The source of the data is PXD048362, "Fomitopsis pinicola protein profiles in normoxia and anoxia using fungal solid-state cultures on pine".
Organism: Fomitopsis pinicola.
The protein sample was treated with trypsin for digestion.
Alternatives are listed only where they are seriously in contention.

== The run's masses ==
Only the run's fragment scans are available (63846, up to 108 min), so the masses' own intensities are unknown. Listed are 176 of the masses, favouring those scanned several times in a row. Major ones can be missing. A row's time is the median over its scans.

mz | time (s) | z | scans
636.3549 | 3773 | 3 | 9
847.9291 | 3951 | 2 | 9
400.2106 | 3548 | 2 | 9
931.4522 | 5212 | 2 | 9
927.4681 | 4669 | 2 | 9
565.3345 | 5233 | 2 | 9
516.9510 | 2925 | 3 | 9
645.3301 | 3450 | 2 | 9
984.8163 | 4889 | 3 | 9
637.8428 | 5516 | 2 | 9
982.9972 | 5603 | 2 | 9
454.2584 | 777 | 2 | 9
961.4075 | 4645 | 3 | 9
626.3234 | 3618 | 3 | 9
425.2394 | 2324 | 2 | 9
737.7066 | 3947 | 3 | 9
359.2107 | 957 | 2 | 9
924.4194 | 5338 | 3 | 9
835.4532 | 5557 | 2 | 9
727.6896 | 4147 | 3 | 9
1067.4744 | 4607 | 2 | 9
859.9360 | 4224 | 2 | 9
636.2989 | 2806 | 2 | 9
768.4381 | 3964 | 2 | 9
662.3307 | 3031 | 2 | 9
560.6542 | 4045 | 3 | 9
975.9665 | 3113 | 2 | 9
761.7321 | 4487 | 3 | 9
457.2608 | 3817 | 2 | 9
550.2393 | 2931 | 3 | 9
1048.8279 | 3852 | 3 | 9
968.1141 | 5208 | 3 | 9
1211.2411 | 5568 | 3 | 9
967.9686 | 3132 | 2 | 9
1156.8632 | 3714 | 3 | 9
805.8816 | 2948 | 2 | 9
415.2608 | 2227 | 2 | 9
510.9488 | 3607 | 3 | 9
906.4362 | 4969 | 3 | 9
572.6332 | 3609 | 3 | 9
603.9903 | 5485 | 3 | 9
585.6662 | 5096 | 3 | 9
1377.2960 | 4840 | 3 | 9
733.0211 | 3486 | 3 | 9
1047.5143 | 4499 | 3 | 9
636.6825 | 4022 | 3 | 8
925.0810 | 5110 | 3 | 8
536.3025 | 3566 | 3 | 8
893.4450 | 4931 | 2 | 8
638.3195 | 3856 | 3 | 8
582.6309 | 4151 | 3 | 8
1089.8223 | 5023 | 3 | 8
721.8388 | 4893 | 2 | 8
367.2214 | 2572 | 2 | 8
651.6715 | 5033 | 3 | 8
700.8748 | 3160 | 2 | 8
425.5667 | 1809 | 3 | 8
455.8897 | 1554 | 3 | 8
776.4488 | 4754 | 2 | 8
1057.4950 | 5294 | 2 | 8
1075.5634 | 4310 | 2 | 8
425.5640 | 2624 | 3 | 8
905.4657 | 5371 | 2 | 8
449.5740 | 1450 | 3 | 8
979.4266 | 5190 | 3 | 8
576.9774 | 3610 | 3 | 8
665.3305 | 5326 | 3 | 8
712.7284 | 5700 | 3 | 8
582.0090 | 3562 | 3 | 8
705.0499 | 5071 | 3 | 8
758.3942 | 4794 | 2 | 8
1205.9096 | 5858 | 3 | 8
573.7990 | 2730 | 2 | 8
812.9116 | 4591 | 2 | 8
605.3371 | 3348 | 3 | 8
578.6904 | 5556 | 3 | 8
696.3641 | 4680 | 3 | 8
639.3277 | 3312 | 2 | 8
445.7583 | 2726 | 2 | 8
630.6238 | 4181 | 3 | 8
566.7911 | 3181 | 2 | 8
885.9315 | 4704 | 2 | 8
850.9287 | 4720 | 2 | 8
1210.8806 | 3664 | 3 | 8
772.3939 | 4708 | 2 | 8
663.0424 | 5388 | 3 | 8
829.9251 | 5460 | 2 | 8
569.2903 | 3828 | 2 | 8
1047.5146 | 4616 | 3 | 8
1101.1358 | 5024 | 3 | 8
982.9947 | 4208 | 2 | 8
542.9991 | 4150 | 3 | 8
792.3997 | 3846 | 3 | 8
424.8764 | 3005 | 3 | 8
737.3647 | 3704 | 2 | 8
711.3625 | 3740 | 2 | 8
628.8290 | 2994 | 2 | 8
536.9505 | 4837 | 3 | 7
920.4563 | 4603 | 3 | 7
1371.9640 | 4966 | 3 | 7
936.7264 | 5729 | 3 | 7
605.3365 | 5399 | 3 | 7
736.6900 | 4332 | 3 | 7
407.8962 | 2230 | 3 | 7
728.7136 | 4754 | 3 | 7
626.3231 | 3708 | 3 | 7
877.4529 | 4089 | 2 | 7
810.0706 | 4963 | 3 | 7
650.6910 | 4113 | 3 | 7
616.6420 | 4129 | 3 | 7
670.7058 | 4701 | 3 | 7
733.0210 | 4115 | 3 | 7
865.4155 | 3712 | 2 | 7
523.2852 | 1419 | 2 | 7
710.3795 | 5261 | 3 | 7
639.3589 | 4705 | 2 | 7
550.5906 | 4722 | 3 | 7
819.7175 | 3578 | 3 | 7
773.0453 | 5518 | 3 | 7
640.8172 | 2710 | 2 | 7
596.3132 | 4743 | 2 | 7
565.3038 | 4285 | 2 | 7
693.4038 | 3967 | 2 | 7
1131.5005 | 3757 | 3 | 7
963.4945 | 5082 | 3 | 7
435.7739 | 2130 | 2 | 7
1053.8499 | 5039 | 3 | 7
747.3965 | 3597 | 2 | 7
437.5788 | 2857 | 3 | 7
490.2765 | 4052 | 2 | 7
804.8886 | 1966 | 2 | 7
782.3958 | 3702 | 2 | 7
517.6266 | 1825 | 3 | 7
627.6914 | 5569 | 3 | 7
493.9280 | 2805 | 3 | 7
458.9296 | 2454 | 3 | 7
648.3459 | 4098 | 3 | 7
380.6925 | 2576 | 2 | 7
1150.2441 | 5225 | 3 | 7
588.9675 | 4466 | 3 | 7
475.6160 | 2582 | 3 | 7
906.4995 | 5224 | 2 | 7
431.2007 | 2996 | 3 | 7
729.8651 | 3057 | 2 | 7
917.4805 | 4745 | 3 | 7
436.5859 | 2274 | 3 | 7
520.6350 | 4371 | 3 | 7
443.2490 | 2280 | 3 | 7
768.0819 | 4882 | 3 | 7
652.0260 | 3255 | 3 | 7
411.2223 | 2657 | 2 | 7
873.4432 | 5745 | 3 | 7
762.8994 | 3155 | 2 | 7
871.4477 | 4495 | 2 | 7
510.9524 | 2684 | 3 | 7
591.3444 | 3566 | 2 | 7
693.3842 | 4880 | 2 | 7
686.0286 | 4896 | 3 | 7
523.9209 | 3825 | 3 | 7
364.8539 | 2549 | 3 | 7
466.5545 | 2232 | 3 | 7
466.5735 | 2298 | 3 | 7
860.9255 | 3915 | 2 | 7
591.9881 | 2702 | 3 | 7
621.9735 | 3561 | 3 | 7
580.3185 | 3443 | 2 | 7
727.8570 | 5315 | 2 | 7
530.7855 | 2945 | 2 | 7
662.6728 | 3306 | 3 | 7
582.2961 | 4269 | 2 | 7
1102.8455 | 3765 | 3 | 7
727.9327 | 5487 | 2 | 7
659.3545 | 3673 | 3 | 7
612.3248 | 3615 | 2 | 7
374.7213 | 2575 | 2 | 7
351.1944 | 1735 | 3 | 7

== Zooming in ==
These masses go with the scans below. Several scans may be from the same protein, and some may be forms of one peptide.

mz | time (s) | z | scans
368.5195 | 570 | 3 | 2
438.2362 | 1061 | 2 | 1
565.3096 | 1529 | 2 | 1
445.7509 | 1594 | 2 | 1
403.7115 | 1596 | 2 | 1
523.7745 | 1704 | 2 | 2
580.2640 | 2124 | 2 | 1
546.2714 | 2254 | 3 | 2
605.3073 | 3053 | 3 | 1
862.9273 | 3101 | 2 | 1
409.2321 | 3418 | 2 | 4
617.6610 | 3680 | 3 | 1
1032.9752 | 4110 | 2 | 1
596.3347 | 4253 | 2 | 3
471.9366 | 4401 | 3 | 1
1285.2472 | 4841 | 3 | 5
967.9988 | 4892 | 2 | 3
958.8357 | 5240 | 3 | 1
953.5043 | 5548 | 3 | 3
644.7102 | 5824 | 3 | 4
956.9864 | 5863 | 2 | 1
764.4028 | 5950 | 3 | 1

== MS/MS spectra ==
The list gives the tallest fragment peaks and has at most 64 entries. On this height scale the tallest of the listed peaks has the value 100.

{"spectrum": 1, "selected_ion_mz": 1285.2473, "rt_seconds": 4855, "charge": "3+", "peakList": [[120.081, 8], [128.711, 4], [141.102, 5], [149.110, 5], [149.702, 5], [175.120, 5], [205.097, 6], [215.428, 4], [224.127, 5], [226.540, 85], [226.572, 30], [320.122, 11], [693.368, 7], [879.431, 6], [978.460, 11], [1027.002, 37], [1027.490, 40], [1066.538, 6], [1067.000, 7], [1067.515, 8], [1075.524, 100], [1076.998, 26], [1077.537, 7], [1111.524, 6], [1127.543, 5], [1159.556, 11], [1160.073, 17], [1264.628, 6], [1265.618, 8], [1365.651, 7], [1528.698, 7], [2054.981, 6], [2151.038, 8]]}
Fragment matches: none made
Call: unidentified

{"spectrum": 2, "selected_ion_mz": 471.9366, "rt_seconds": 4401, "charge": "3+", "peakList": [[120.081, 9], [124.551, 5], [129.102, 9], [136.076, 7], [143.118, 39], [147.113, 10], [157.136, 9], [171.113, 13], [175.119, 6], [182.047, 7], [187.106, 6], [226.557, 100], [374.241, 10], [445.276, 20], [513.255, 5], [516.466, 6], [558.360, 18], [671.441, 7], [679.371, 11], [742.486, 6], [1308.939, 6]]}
Fragment matches:
y1 +K	147.113
y3 +VQ	374.241
y4 +A	445.276
y5 +I	558.360
y6 +I	671.441
y7 +A	742.486
b2 +GL	171.113
y1-18	129.102
a2	143.118
Call: GLESVGEAIIAVQK
Assignment confidence: 0.99
Protein: Enoyl reductase (ER) domain-containing protein (FOMPIDRAFT_1147349, S8FD22, Fomitopsis schrenkii)

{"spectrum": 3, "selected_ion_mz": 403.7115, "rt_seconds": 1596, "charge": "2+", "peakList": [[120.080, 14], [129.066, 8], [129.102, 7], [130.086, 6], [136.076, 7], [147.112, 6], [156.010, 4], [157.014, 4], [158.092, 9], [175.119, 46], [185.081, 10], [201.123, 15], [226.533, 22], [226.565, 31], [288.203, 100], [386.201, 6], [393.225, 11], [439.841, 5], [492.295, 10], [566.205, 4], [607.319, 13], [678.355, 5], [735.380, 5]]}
Fragment matches:
y1 +R	175.119
y3 +FA	393.225
y4 +V	492.295
y5 +D	607.319
y6 +A	678.355
y7 +G	735.380
b2 +AG	129.066
y1-17	158.092
F immonium	120.080
Call: AGADVFAR
Assignment confidence: 0.99
Protein: PH domain-containing protein (FOMPIDRAFT_1131897, S8DR23, Fomitopsis schrenkii)

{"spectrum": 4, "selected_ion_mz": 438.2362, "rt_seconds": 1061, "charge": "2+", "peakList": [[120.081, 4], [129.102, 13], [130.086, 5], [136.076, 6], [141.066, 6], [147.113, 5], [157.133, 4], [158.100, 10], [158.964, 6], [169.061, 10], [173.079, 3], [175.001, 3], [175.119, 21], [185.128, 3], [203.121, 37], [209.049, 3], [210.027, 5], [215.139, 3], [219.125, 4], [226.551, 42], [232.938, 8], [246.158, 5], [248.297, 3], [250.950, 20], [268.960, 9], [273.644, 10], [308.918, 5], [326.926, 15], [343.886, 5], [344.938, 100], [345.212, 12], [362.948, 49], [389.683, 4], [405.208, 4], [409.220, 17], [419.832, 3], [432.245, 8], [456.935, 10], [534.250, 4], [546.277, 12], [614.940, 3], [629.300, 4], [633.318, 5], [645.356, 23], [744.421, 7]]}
Fragment matches:
y1 +K	147.113
y3 +PT	345.212
y4 +S	432.245
y7 +GGV	645.356
y8 +V	744.421
y1-18	129.102
y1-17	130.086
a2	203.121
Call: MVGGVSPTK
Assignment confidence: 0.85
Lower-ranked matches: another sequence or form [0.15]
Protein: Succinate--CoA ligase [ADP-forming] subunit alpha, mitochondrial (FOMPIDRAFT_1028344, S8EL05, Fomitopsis schrenkii)

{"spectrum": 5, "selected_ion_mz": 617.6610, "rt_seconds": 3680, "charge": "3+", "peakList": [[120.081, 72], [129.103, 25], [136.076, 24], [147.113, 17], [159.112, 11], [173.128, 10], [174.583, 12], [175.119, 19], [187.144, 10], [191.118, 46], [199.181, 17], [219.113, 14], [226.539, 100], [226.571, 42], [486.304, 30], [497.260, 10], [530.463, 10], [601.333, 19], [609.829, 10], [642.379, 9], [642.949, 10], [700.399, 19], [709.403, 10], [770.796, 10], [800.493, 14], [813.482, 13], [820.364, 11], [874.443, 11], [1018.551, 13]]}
Fragment matches:
y1 +R	175.119
y4 +TPI	486.304
y5 +D	601.333
y6 +V	700.399
y7 +L	813.482
b2 +AF	219.113
a2	191.118
F immonium	120.081
Call: AFTNSLM[+15.9949]KELVDTPIR
Assignment confidence: 0.75
Lower-ranked matches: AFTNSLM[+15.9949]KEIVDTPIR [0.15]
Mass alone cannot separate the I and L versions.
Protein: NAD-binding protein (FOMPIDRAFT_158881, S8ELN7, Fomitopsis schrenkii)

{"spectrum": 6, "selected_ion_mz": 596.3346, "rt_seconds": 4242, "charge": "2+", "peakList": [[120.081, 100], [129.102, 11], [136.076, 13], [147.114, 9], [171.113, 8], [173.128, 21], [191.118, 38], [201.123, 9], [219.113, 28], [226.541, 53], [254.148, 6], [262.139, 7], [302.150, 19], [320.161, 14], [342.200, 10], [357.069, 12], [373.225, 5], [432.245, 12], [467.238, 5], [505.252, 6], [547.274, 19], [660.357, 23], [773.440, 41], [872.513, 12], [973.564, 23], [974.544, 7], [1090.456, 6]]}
Fragment matches:
y1 +K	147.114
y2 +D	262.139
y4 +VA	432.245
y5 +D	547.274
y6 +L	660.357
y7 +L	773.440
y8 +V	872.513
y9 +T	973.564
b2 +FA	219.113
b3 +T	320.161
y1-18	129.102
b3-18	302.150
a2	191.118
int VA	171.113
int TV-28	173.128
int TV	201.123
int LLD	342.200
F immonium	120.081
Call: FATVLLDVADK
Assignment confidence: 0.99
Protein: NAD-binding protein (FOMPIDRAFT_158881, S8ELN7, Fomitopsis schrenkii)

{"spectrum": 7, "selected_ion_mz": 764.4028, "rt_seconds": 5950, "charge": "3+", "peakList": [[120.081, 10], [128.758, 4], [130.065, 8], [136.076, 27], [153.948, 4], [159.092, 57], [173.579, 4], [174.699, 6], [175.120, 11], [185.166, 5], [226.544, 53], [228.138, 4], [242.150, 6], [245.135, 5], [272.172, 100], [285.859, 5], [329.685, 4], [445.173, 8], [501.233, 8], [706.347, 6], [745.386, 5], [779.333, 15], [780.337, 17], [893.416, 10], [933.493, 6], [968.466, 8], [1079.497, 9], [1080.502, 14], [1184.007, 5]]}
Fragment matches: none made
Call: no confident match

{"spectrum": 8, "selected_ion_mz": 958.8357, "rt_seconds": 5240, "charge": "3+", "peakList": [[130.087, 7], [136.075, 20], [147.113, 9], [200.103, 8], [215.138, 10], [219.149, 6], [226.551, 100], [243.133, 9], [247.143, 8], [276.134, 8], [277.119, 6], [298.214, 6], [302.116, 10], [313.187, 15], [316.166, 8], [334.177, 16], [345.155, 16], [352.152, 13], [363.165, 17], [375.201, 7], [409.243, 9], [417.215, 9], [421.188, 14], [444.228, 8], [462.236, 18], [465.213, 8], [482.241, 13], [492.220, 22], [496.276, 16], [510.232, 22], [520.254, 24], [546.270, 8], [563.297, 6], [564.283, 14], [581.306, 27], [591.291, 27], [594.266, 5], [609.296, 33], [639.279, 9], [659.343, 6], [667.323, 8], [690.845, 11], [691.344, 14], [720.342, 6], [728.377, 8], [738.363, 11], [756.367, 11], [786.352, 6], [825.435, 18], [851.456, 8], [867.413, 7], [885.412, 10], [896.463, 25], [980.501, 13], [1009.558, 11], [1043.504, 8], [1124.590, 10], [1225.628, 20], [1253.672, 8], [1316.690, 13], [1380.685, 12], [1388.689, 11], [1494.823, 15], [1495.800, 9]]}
Fragment matches:
y7	851.456
y8 +E	980.501
y12	1380.685
y12^2	690.845
y23^2	1316.690
b2 +EL	243.133
b11	1253.672
b13 +IQ	1494.823
y8-17^2	482.241
y15-17^2	867.413
a2	215.138
y12^2+i	691.344
Call: ELVDTPIRVTEIQPGM[+15.9949]VETEFSIVR
Assignment confidence: 0.60
Lower-ranked matches: another sequence or form [0.40]
Protein: NAD-binding protein (FOMPIDRAFT_158881, S8ELN7, Fomitopsis schrenkii), if the peptide is right

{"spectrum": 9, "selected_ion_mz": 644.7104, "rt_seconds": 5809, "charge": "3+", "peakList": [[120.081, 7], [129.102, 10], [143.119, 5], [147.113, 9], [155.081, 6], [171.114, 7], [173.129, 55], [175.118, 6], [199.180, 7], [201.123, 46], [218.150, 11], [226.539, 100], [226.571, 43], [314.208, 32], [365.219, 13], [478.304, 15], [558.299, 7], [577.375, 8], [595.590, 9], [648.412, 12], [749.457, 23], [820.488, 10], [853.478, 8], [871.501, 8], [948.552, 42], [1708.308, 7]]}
Fragment matches:
y1 +K	147.113
y2 +A	218.150
y3 +F	365.219
y4 +L	478.304
y5 +V	577.375
y6 +A	648.412
y7 +T	749.457
y8 +A	820.488
y10 +GA	948.552
b2 +TV	201.123
b3 +L	314.208
b10	871.501
y1-18	129.102
b10-18	853.478
a2	173.129
int GI-28	143.119
int GI	171.114
F immonium	120.081
Call: TVLITGASAGIGAATAVLFAK
Assignment confidence: 0.99
Protein: NAD-binding protein (FOMPIDRAFT_158881, S8ELN7, Fomitopsis schrenkii)

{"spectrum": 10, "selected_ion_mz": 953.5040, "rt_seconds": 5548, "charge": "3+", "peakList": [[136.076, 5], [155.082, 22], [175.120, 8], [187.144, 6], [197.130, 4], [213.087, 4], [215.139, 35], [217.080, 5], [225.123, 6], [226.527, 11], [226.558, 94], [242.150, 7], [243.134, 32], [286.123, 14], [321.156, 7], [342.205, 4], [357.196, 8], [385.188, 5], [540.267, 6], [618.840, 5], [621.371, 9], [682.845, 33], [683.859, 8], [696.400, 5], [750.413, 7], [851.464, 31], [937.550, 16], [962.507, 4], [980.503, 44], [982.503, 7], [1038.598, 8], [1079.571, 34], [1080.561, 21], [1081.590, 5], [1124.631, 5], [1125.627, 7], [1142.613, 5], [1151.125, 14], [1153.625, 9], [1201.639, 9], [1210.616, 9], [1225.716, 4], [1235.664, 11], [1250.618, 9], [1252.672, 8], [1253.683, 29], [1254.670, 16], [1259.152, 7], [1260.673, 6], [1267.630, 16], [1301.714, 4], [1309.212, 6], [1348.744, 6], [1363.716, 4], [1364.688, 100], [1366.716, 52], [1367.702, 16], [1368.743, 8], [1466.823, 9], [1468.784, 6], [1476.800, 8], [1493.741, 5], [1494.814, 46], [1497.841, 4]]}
Fragment matches:
y1 +R	175.120
y5	621.371
y6 +E	750.413
y7 +T	851.464
y8 +E	980.503
y9 +V	1079.571
y10 +M	1210.616
y11 +G	1267.630
y12 +P	1364.688
y12^2	682.845
y20^2	1151.125
y21^2 +T	1201.639
y22^2 +D	1259.152
b2 +EL	243.134
b3 +V	342.205
b10	1124.631
b11 +E	1253.683
b13 +IQ	1494.814
y11-17	1250.618
y20-17^2	1142.613
b2-18	225.123
b5-18	540.267
b11-18	1235.664
b12-18	1348.744
b13-18	1476.800
a2	215.139
a13	1466.823
int PG	155.082
int DT	217.080
int IQ	242.150
int PGM	286.123
int PGMV	385.188
int PIRVTE	696.400
Call: ELVDTPIRVTEIQPGMVETEFSIVR
Assignment confidence: 0.99
Protein: NAD-binding protein (FOMPIDRAFT_158881, S8ELN7, Fomitopsis schrenkii)

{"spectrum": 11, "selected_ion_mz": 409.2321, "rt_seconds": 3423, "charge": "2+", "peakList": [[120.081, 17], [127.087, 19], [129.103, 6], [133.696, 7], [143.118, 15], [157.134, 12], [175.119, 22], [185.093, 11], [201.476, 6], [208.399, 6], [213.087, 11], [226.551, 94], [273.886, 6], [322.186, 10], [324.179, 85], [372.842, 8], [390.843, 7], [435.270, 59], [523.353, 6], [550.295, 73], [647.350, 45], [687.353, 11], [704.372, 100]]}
Fragment matches:
y1 +R	175.119
y2 +F	322.186
y3 +I	435.270
y4 +D	550.295
y5 +P	647.350
y5^2	324.179
y6 +G	704.372
y6-17	687.353
a2	143.118
int PD-28	185.093
int PD	213.087
F immonium	120.081
Call: LGPDIFR
Assignment confidence: 0.99
Protein: Enoyl reductase (ER) domain-containing protein (FOMPIDRAFT_1147349, S8FD22, Fomitopsis schrenkii)

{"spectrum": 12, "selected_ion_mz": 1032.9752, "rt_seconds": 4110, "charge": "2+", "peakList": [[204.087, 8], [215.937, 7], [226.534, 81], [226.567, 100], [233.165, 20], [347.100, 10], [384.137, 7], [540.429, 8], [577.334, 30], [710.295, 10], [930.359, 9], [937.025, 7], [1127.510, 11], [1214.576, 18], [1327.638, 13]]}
Fragment matches:
y5	577.334
y11	1214.576
y12 +I	1327.638
a2	233.165
int EC[+57.0215]G	347.100
Call: FIEC[+57.0215]GMISGYNSEPYAVK
Assignment confidence: 0.60
Lower-ranked matches: another sequence or form [0.40]
Protein: Enoyl reductase (ER) domain-containing protein (FOMPIDRAFT_1147349, S8FD22, Fomitopsis schrenkii), if the peptide is right

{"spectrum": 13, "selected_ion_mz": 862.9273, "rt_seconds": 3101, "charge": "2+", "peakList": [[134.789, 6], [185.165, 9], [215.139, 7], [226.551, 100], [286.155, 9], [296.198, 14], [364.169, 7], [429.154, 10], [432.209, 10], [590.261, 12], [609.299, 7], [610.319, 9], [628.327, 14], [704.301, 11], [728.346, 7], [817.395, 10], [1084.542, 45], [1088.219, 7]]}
Fragment matches:
y3 +GC[+57.0215]K	364.169
y5 +PE	590.261
y6 +N	704.301
y7 +I	817.395
y10 +PGI	1084.542
y13^2 +PNC[+57.0215]	728.346
a2	185.165
int GPNC[+57.0215]	429.154
Call: LVGPNC[+57.0215]PGIINPEGC[+57.0215]K
Assignment confidence: 0.90
Protein: Succinate--CoA ligase [ADP-forming] subunit alpha, mitochondrial (FOMPIDRAFT_1028344, S8EL05, Fomitopsis schrenkii)

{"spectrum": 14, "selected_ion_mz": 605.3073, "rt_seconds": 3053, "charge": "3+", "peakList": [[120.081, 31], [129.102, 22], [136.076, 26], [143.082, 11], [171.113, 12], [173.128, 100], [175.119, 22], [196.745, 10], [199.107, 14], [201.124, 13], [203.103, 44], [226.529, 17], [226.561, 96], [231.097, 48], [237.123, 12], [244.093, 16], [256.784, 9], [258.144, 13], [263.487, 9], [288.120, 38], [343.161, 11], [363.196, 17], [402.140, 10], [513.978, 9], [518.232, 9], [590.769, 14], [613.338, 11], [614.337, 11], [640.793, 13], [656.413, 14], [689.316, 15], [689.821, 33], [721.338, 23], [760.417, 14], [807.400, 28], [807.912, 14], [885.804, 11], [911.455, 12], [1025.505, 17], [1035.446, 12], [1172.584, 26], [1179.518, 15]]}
Fragment matches:
y1 +R	175.119
y7	911.455
y8 +N	1025.505
y9 +F	1172.584
y14^2	807.400
b2 +SL	201.124
b3 +G	258.144
a2	173.128
int GAD	244.093
int GADV	343.161
F immonium	120.081
Y immonium	136.076
Call: SLGADVVFNYKTENTR
Assignment confidence: 0.90
Protein: Enoyl reductase (ER) domain-containing protein (FOMPIDRAFT_1147349, S8FD22, Fomitopsis schrenkii)

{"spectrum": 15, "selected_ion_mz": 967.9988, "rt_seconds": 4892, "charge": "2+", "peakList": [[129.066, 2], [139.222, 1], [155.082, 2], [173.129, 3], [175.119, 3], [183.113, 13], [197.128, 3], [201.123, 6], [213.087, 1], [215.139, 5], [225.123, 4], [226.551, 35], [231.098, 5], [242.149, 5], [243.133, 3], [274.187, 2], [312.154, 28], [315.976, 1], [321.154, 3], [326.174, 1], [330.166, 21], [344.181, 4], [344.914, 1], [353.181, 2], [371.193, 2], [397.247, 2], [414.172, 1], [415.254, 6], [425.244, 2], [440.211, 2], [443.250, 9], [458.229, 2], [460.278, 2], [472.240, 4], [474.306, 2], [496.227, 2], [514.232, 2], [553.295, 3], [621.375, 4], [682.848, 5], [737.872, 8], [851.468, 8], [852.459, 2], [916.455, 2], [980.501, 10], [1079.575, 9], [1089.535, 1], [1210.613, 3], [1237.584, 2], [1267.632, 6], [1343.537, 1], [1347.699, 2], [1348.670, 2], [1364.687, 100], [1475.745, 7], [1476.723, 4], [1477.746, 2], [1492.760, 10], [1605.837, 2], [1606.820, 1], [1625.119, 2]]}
Relative to scan 10, this peptide measures about 923.51 Da lighter. The peaks in common include scan 10's y5, y7, y8, y9, y10, y11, y12 and y12^2. Shifted by that mass: scan 10's b10 to 201.123 (b2 here).
Fragment matches:
y1 +R	175.119
y2 +V	274.187
y4 +SI	474.306
y5 +F	621.375
y7 +TE	851.468
y8 +E	980.501
y9 +V	1079.575
y10 +M	1210.613
y11 +G	1267.632
y12 +P	1364.687
y12^2	682.848
y13 +Q	1492.760
y14 +I	1605.837
b2 +VT	201.123
b3 +E	330.166
b4 +I	443.250
y13-18^2	737.872
b2-18	183.113
b3-18	312.154
b4-18	425.244
b5-18	553.295
a2	173.129
a4	415.254
int PG	155.082
int TE-18	213.087
int EI-28	215.139
int EI-18	225.123
int TE	231.098
int IQ	242.149
int EI	243.133
int TEI-18	326.174
int TEI	344.181
int EIQ-18	353.181
int EIQ	371.193
int TEIQ	472.240
int PGMVE	514.232
Call: VTEIQPGMVETEFSIVR
Assignment confidence: 0.99
Protein: NAD-binding protein (FOMPIDRAFT_158881, S8ELN7, Fomitopsis schrenkii)

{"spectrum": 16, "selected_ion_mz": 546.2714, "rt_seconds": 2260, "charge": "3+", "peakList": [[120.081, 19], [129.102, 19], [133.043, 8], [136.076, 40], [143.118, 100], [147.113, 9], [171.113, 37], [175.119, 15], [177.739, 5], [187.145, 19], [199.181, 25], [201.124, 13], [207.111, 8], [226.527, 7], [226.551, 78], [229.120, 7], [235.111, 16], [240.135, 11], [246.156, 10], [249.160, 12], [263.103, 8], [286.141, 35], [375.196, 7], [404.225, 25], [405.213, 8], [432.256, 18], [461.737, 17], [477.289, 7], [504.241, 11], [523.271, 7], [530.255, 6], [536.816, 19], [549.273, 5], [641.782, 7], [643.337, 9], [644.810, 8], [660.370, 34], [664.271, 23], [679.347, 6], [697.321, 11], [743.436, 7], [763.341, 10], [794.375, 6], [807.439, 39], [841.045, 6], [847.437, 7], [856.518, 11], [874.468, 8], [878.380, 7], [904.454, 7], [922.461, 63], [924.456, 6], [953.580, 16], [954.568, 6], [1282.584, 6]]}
Fragment matches:
y1 +R	175.119
y2 +A	246.156
y3 +E	375.196
y4 +E	504.241
y5 +C[+57.0215]	664.271
y6 +V	763.341
y10	1282.584
b7	874.468
a2	199.181
F immonium	120.081
C(cam) immonium	133.043
Call: ILQKEFDVC[+57.0215]EEAR
Assignment confidence: 0.99
Protein: Phosphatidylglycerol/phosphatidylinositol transfer protein (DAEQUDRAFT_722363, A0A165T0E3, Daedalea quercina)

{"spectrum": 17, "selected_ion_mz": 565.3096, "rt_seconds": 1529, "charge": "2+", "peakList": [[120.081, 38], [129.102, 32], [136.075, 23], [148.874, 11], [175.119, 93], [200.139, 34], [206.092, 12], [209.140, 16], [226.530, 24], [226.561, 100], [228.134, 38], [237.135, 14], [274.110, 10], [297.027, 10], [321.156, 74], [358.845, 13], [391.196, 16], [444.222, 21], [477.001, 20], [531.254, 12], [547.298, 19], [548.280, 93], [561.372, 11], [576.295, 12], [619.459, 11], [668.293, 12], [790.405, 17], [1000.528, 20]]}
Fragment matches: none made
Call: not identified

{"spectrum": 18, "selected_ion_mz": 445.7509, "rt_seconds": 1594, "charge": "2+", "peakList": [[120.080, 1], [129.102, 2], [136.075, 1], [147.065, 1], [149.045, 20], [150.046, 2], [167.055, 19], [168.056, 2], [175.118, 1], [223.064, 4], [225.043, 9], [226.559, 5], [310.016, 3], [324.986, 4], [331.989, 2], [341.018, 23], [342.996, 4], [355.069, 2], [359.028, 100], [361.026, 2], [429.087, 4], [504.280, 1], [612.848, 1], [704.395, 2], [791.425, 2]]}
Fragment matches:
y6	704.395
y7 +S	791.425
y1-18	129.102
Call: VSDKEKGK
Assignment confidence: 0.90
Protein: Kinesin-domain-containing protein (DAEQUDRAFT_753872, A0A165U5L4, Daedalea quercina)

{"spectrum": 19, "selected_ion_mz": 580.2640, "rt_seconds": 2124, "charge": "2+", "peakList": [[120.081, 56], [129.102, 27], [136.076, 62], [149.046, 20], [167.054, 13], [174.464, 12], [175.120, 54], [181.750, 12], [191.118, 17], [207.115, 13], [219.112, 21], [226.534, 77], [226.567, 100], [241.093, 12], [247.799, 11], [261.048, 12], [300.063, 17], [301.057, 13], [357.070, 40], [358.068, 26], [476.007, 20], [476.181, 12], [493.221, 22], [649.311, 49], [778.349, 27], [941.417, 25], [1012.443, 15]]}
Fragment matches:
y1 +R	175.120
y4 +GTC[+57.0215]	493.221
y6 +GV	649.311
y7 +E	778.349
y8 +Y	941.417
y9 +A	1012.443
b2 +FA	219.112
a2	191.118
F immonium	120.081
Y immonium	136.076
Call: FAYEGVGTC[+57.0215]R
Assignment confidence: 0.99
Protein: Dihydroorotate dehydrogenase (quinone), mitochondrial (DAEQUDRAFT_678316, A0A165LLP7, Daedalea quercina)

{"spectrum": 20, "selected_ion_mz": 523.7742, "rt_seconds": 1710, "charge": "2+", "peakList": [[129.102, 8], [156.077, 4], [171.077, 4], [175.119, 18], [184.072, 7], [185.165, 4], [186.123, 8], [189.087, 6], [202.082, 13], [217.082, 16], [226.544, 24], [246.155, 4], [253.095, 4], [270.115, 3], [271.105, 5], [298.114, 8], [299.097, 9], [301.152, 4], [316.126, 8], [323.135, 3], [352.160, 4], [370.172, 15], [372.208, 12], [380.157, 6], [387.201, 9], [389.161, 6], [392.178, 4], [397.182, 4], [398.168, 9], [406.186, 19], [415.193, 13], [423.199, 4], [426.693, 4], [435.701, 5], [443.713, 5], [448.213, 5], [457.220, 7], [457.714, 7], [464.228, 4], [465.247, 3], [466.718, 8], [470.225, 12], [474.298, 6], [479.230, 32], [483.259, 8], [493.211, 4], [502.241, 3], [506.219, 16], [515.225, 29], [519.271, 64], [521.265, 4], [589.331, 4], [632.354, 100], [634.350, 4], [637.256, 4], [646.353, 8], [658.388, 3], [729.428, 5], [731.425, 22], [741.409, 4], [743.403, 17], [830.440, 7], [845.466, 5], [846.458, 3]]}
Fragment matches:
y1 +R	175.119
y2 +A	246.155
y3 +C[+57.0215]	406.186
y4 +L	519.271
y5 +I	632.354
y6 +V	731.425
y7 +N	845.466
b3 +GGS	202.082
b4 +N	316.126
b5 +V	415.193
y3-17	389.161
y4-17	502.241
b3-18	184.072
b4-18	298.114
b4-17	299.097
b5-18	397.182
b5-17	398.168
a5	387.201
int SNV	301.152
Call: GGSNVILC[+57.0215]AR
Assignment confidence: 0.99
Protein: NAD-binding protein (FOMPIDRAFT_158881, S8ELN7, Fomitopsis schrenkii)
Probably mixed in: TDSPGDLVSR/2 at m/z 523.76, with b2 217.082, y5 589.331, y6 646.353, y7 743.403, y8 830.440

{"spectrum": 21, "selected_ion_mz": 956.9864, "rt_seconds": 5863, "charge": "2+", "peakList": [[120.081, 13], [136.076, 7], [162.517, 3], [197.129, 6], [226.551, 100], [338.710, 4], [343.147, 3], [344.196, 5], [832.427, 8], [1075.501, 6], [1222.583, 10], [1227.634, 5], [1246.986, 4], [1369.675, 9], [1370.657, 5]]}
Fragment matches:
y7	832.427
y9 +NE	1075.501
y10 +F	1222.583
y11 +F	1369.675
int FPV	344.196
F immonium	120.081
Call: ISFPVFFNEPTSMLQR
Assignment confidence: 0.90
Protein: PH domain-containing protein (FOMPIDRAFT_1131897, S8DR23, Fomitopsis schrenkii)

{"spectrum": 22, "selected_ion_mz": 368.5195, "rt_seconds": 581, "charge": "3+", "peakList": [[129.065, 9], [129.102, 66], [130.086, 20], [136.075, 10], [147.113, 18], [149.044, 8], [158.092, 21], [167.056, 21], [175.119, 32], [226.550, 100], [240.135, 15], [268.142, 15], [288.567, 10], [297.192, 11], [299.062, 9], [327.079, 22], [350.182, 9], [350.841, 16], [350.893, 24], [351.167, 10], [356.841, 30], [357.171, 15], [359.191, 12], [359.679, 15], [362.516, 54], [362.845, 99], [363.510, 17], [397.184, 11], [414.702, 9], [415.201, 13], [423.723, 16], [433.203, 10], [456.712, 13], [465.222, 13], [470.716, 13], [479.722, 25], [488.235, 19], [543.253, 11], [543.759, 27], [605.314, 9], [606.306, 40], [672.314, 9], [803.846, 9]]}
Fragment matches: none made
Call: no peptide assigned

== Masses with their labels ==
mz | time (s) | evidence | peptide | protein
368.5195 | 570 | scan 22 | no label | -
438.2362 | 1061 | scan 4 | MVGGVSPTK | Succinate--CoA ligase [ADP-forming] subunit alpha, mitochondrial (S8EL05)
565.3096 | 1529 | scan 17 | no label | -
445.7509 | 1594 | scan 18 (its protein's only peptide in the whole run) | VSDKEKGK | Kinesin-domain-containing protein (A0A165U5L4) (rests on one peptide)
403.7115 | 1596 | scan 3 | AGADVFAR | PH domain-containing protein (S8DR23)
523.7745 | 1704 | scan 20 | GGSNVILC[+57.0215]AR | NAD-binding protein (S8ELN7)
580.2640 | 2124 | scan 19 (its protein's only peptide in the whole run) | FAYEGVGTC[+57.0215]R | Dihydroorotate dehydrogenase (quinone), mitochondrial (A0A165LLP7) (rests on one peptide)
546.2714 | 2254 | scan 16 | ILQKEFDVC[+57.0215]EEAR | Phosphatidylglycerol/phosphatidylinositol transfer protein (A0A165T0E3)
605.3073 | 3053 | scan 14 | SLGADVVFNYKTENTR | Enoyl reductase (ER) domain-containing protein (S8FD22)
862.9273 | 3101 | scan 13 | LVGPNC[+57.0215]PGIINPEGC[+57.0215]K | Succinate--CoA ligase [ADP-forming] subunit alpha, mitochondrial (S8EL05)
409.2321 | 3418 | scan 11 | LGPDIFR | Enoyl reductase (ER) domain-containing protein (S8FD22)
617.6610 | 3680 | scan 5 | AFTNSLM[+15.9949]KELVDTPIR (I or L uncertain) | NAD-binding protein (S8ELN7)
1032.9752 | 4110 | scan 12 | FIEC[+57.0215]GMISGYNSEPYAVK (uncertain) | Enoyl reductase (ER) domain-containing protein (S8FD22), if the peptide is right
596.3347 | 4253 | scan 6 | FATVLLDVADK | NAD-binding protein (S8ELN7)
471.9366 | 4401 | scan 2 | GLESVGEAIIAVQK | Enoyl reductase (ER) domain-containing protein (S8FD22)
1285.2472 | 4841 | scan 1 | no label | -
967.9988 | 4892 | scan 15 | VTEIQPGMVETEFSIVR | NAD-binding protein (S8ELN7)
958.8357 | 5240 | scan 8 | ELVDTPIRVTEIQPGM[+15.9949]VETEFSIVR (uncertain) | NAD-binding protein (S8ELN7), if the peptide is right
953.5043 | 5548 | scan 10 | ELVDTPIRVTEIQPGMVETEFSIVR | NAD-binding protein (S8ELN7)
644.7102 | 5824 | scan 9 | TVLITGASAGIGAATAVLFAK | NAD-binding protein (S8ELN7)
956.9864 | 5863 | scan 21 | ISFPVFFNEPTSMLQR | PH domain-containing protein (S8DR23)
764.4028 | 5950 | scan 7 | no label | -

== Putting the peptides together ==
- Scans 2, 11 and 14: 3 peptides of Enoyl reductase (ER) domain-containing protein (FOMPIDRAFT_1147349, S8FD22, Fomitopsis schrenkii). These scans cover residues 121-127, 206-221 and 322-335 of its 349 residues. Scan 12 may belong here too.
- Scans 3 and 21: 2 peptides of PH domain-containing protein (FOMPIDRAFT_1131897, S8DR23, Fomitopsis schrenkii). These scans cover residues 205-212 and 734-749 of its 1139 residues.
- Scans 4 and 13: 2 peptides of Succinate--CoA ligase [ADP-forming] subunit alpha, mitochondrial (FOMPIDRAFT_1028344, S8EL05, Fomitopsis schrenkii). These scans cover residues 66-74 and 151-166 of its 331 residues.
- Scans 5, 6, 9, 10, 15 and 20: 6 peptides of NAD-binding protein (FOMPIDRAFT_158881, S8ELN7, Fomitopsis schrenkii). These scans cover residues 42-72, 99-109 and 207-239 of its 299 residues. Scan 8 may belong here too.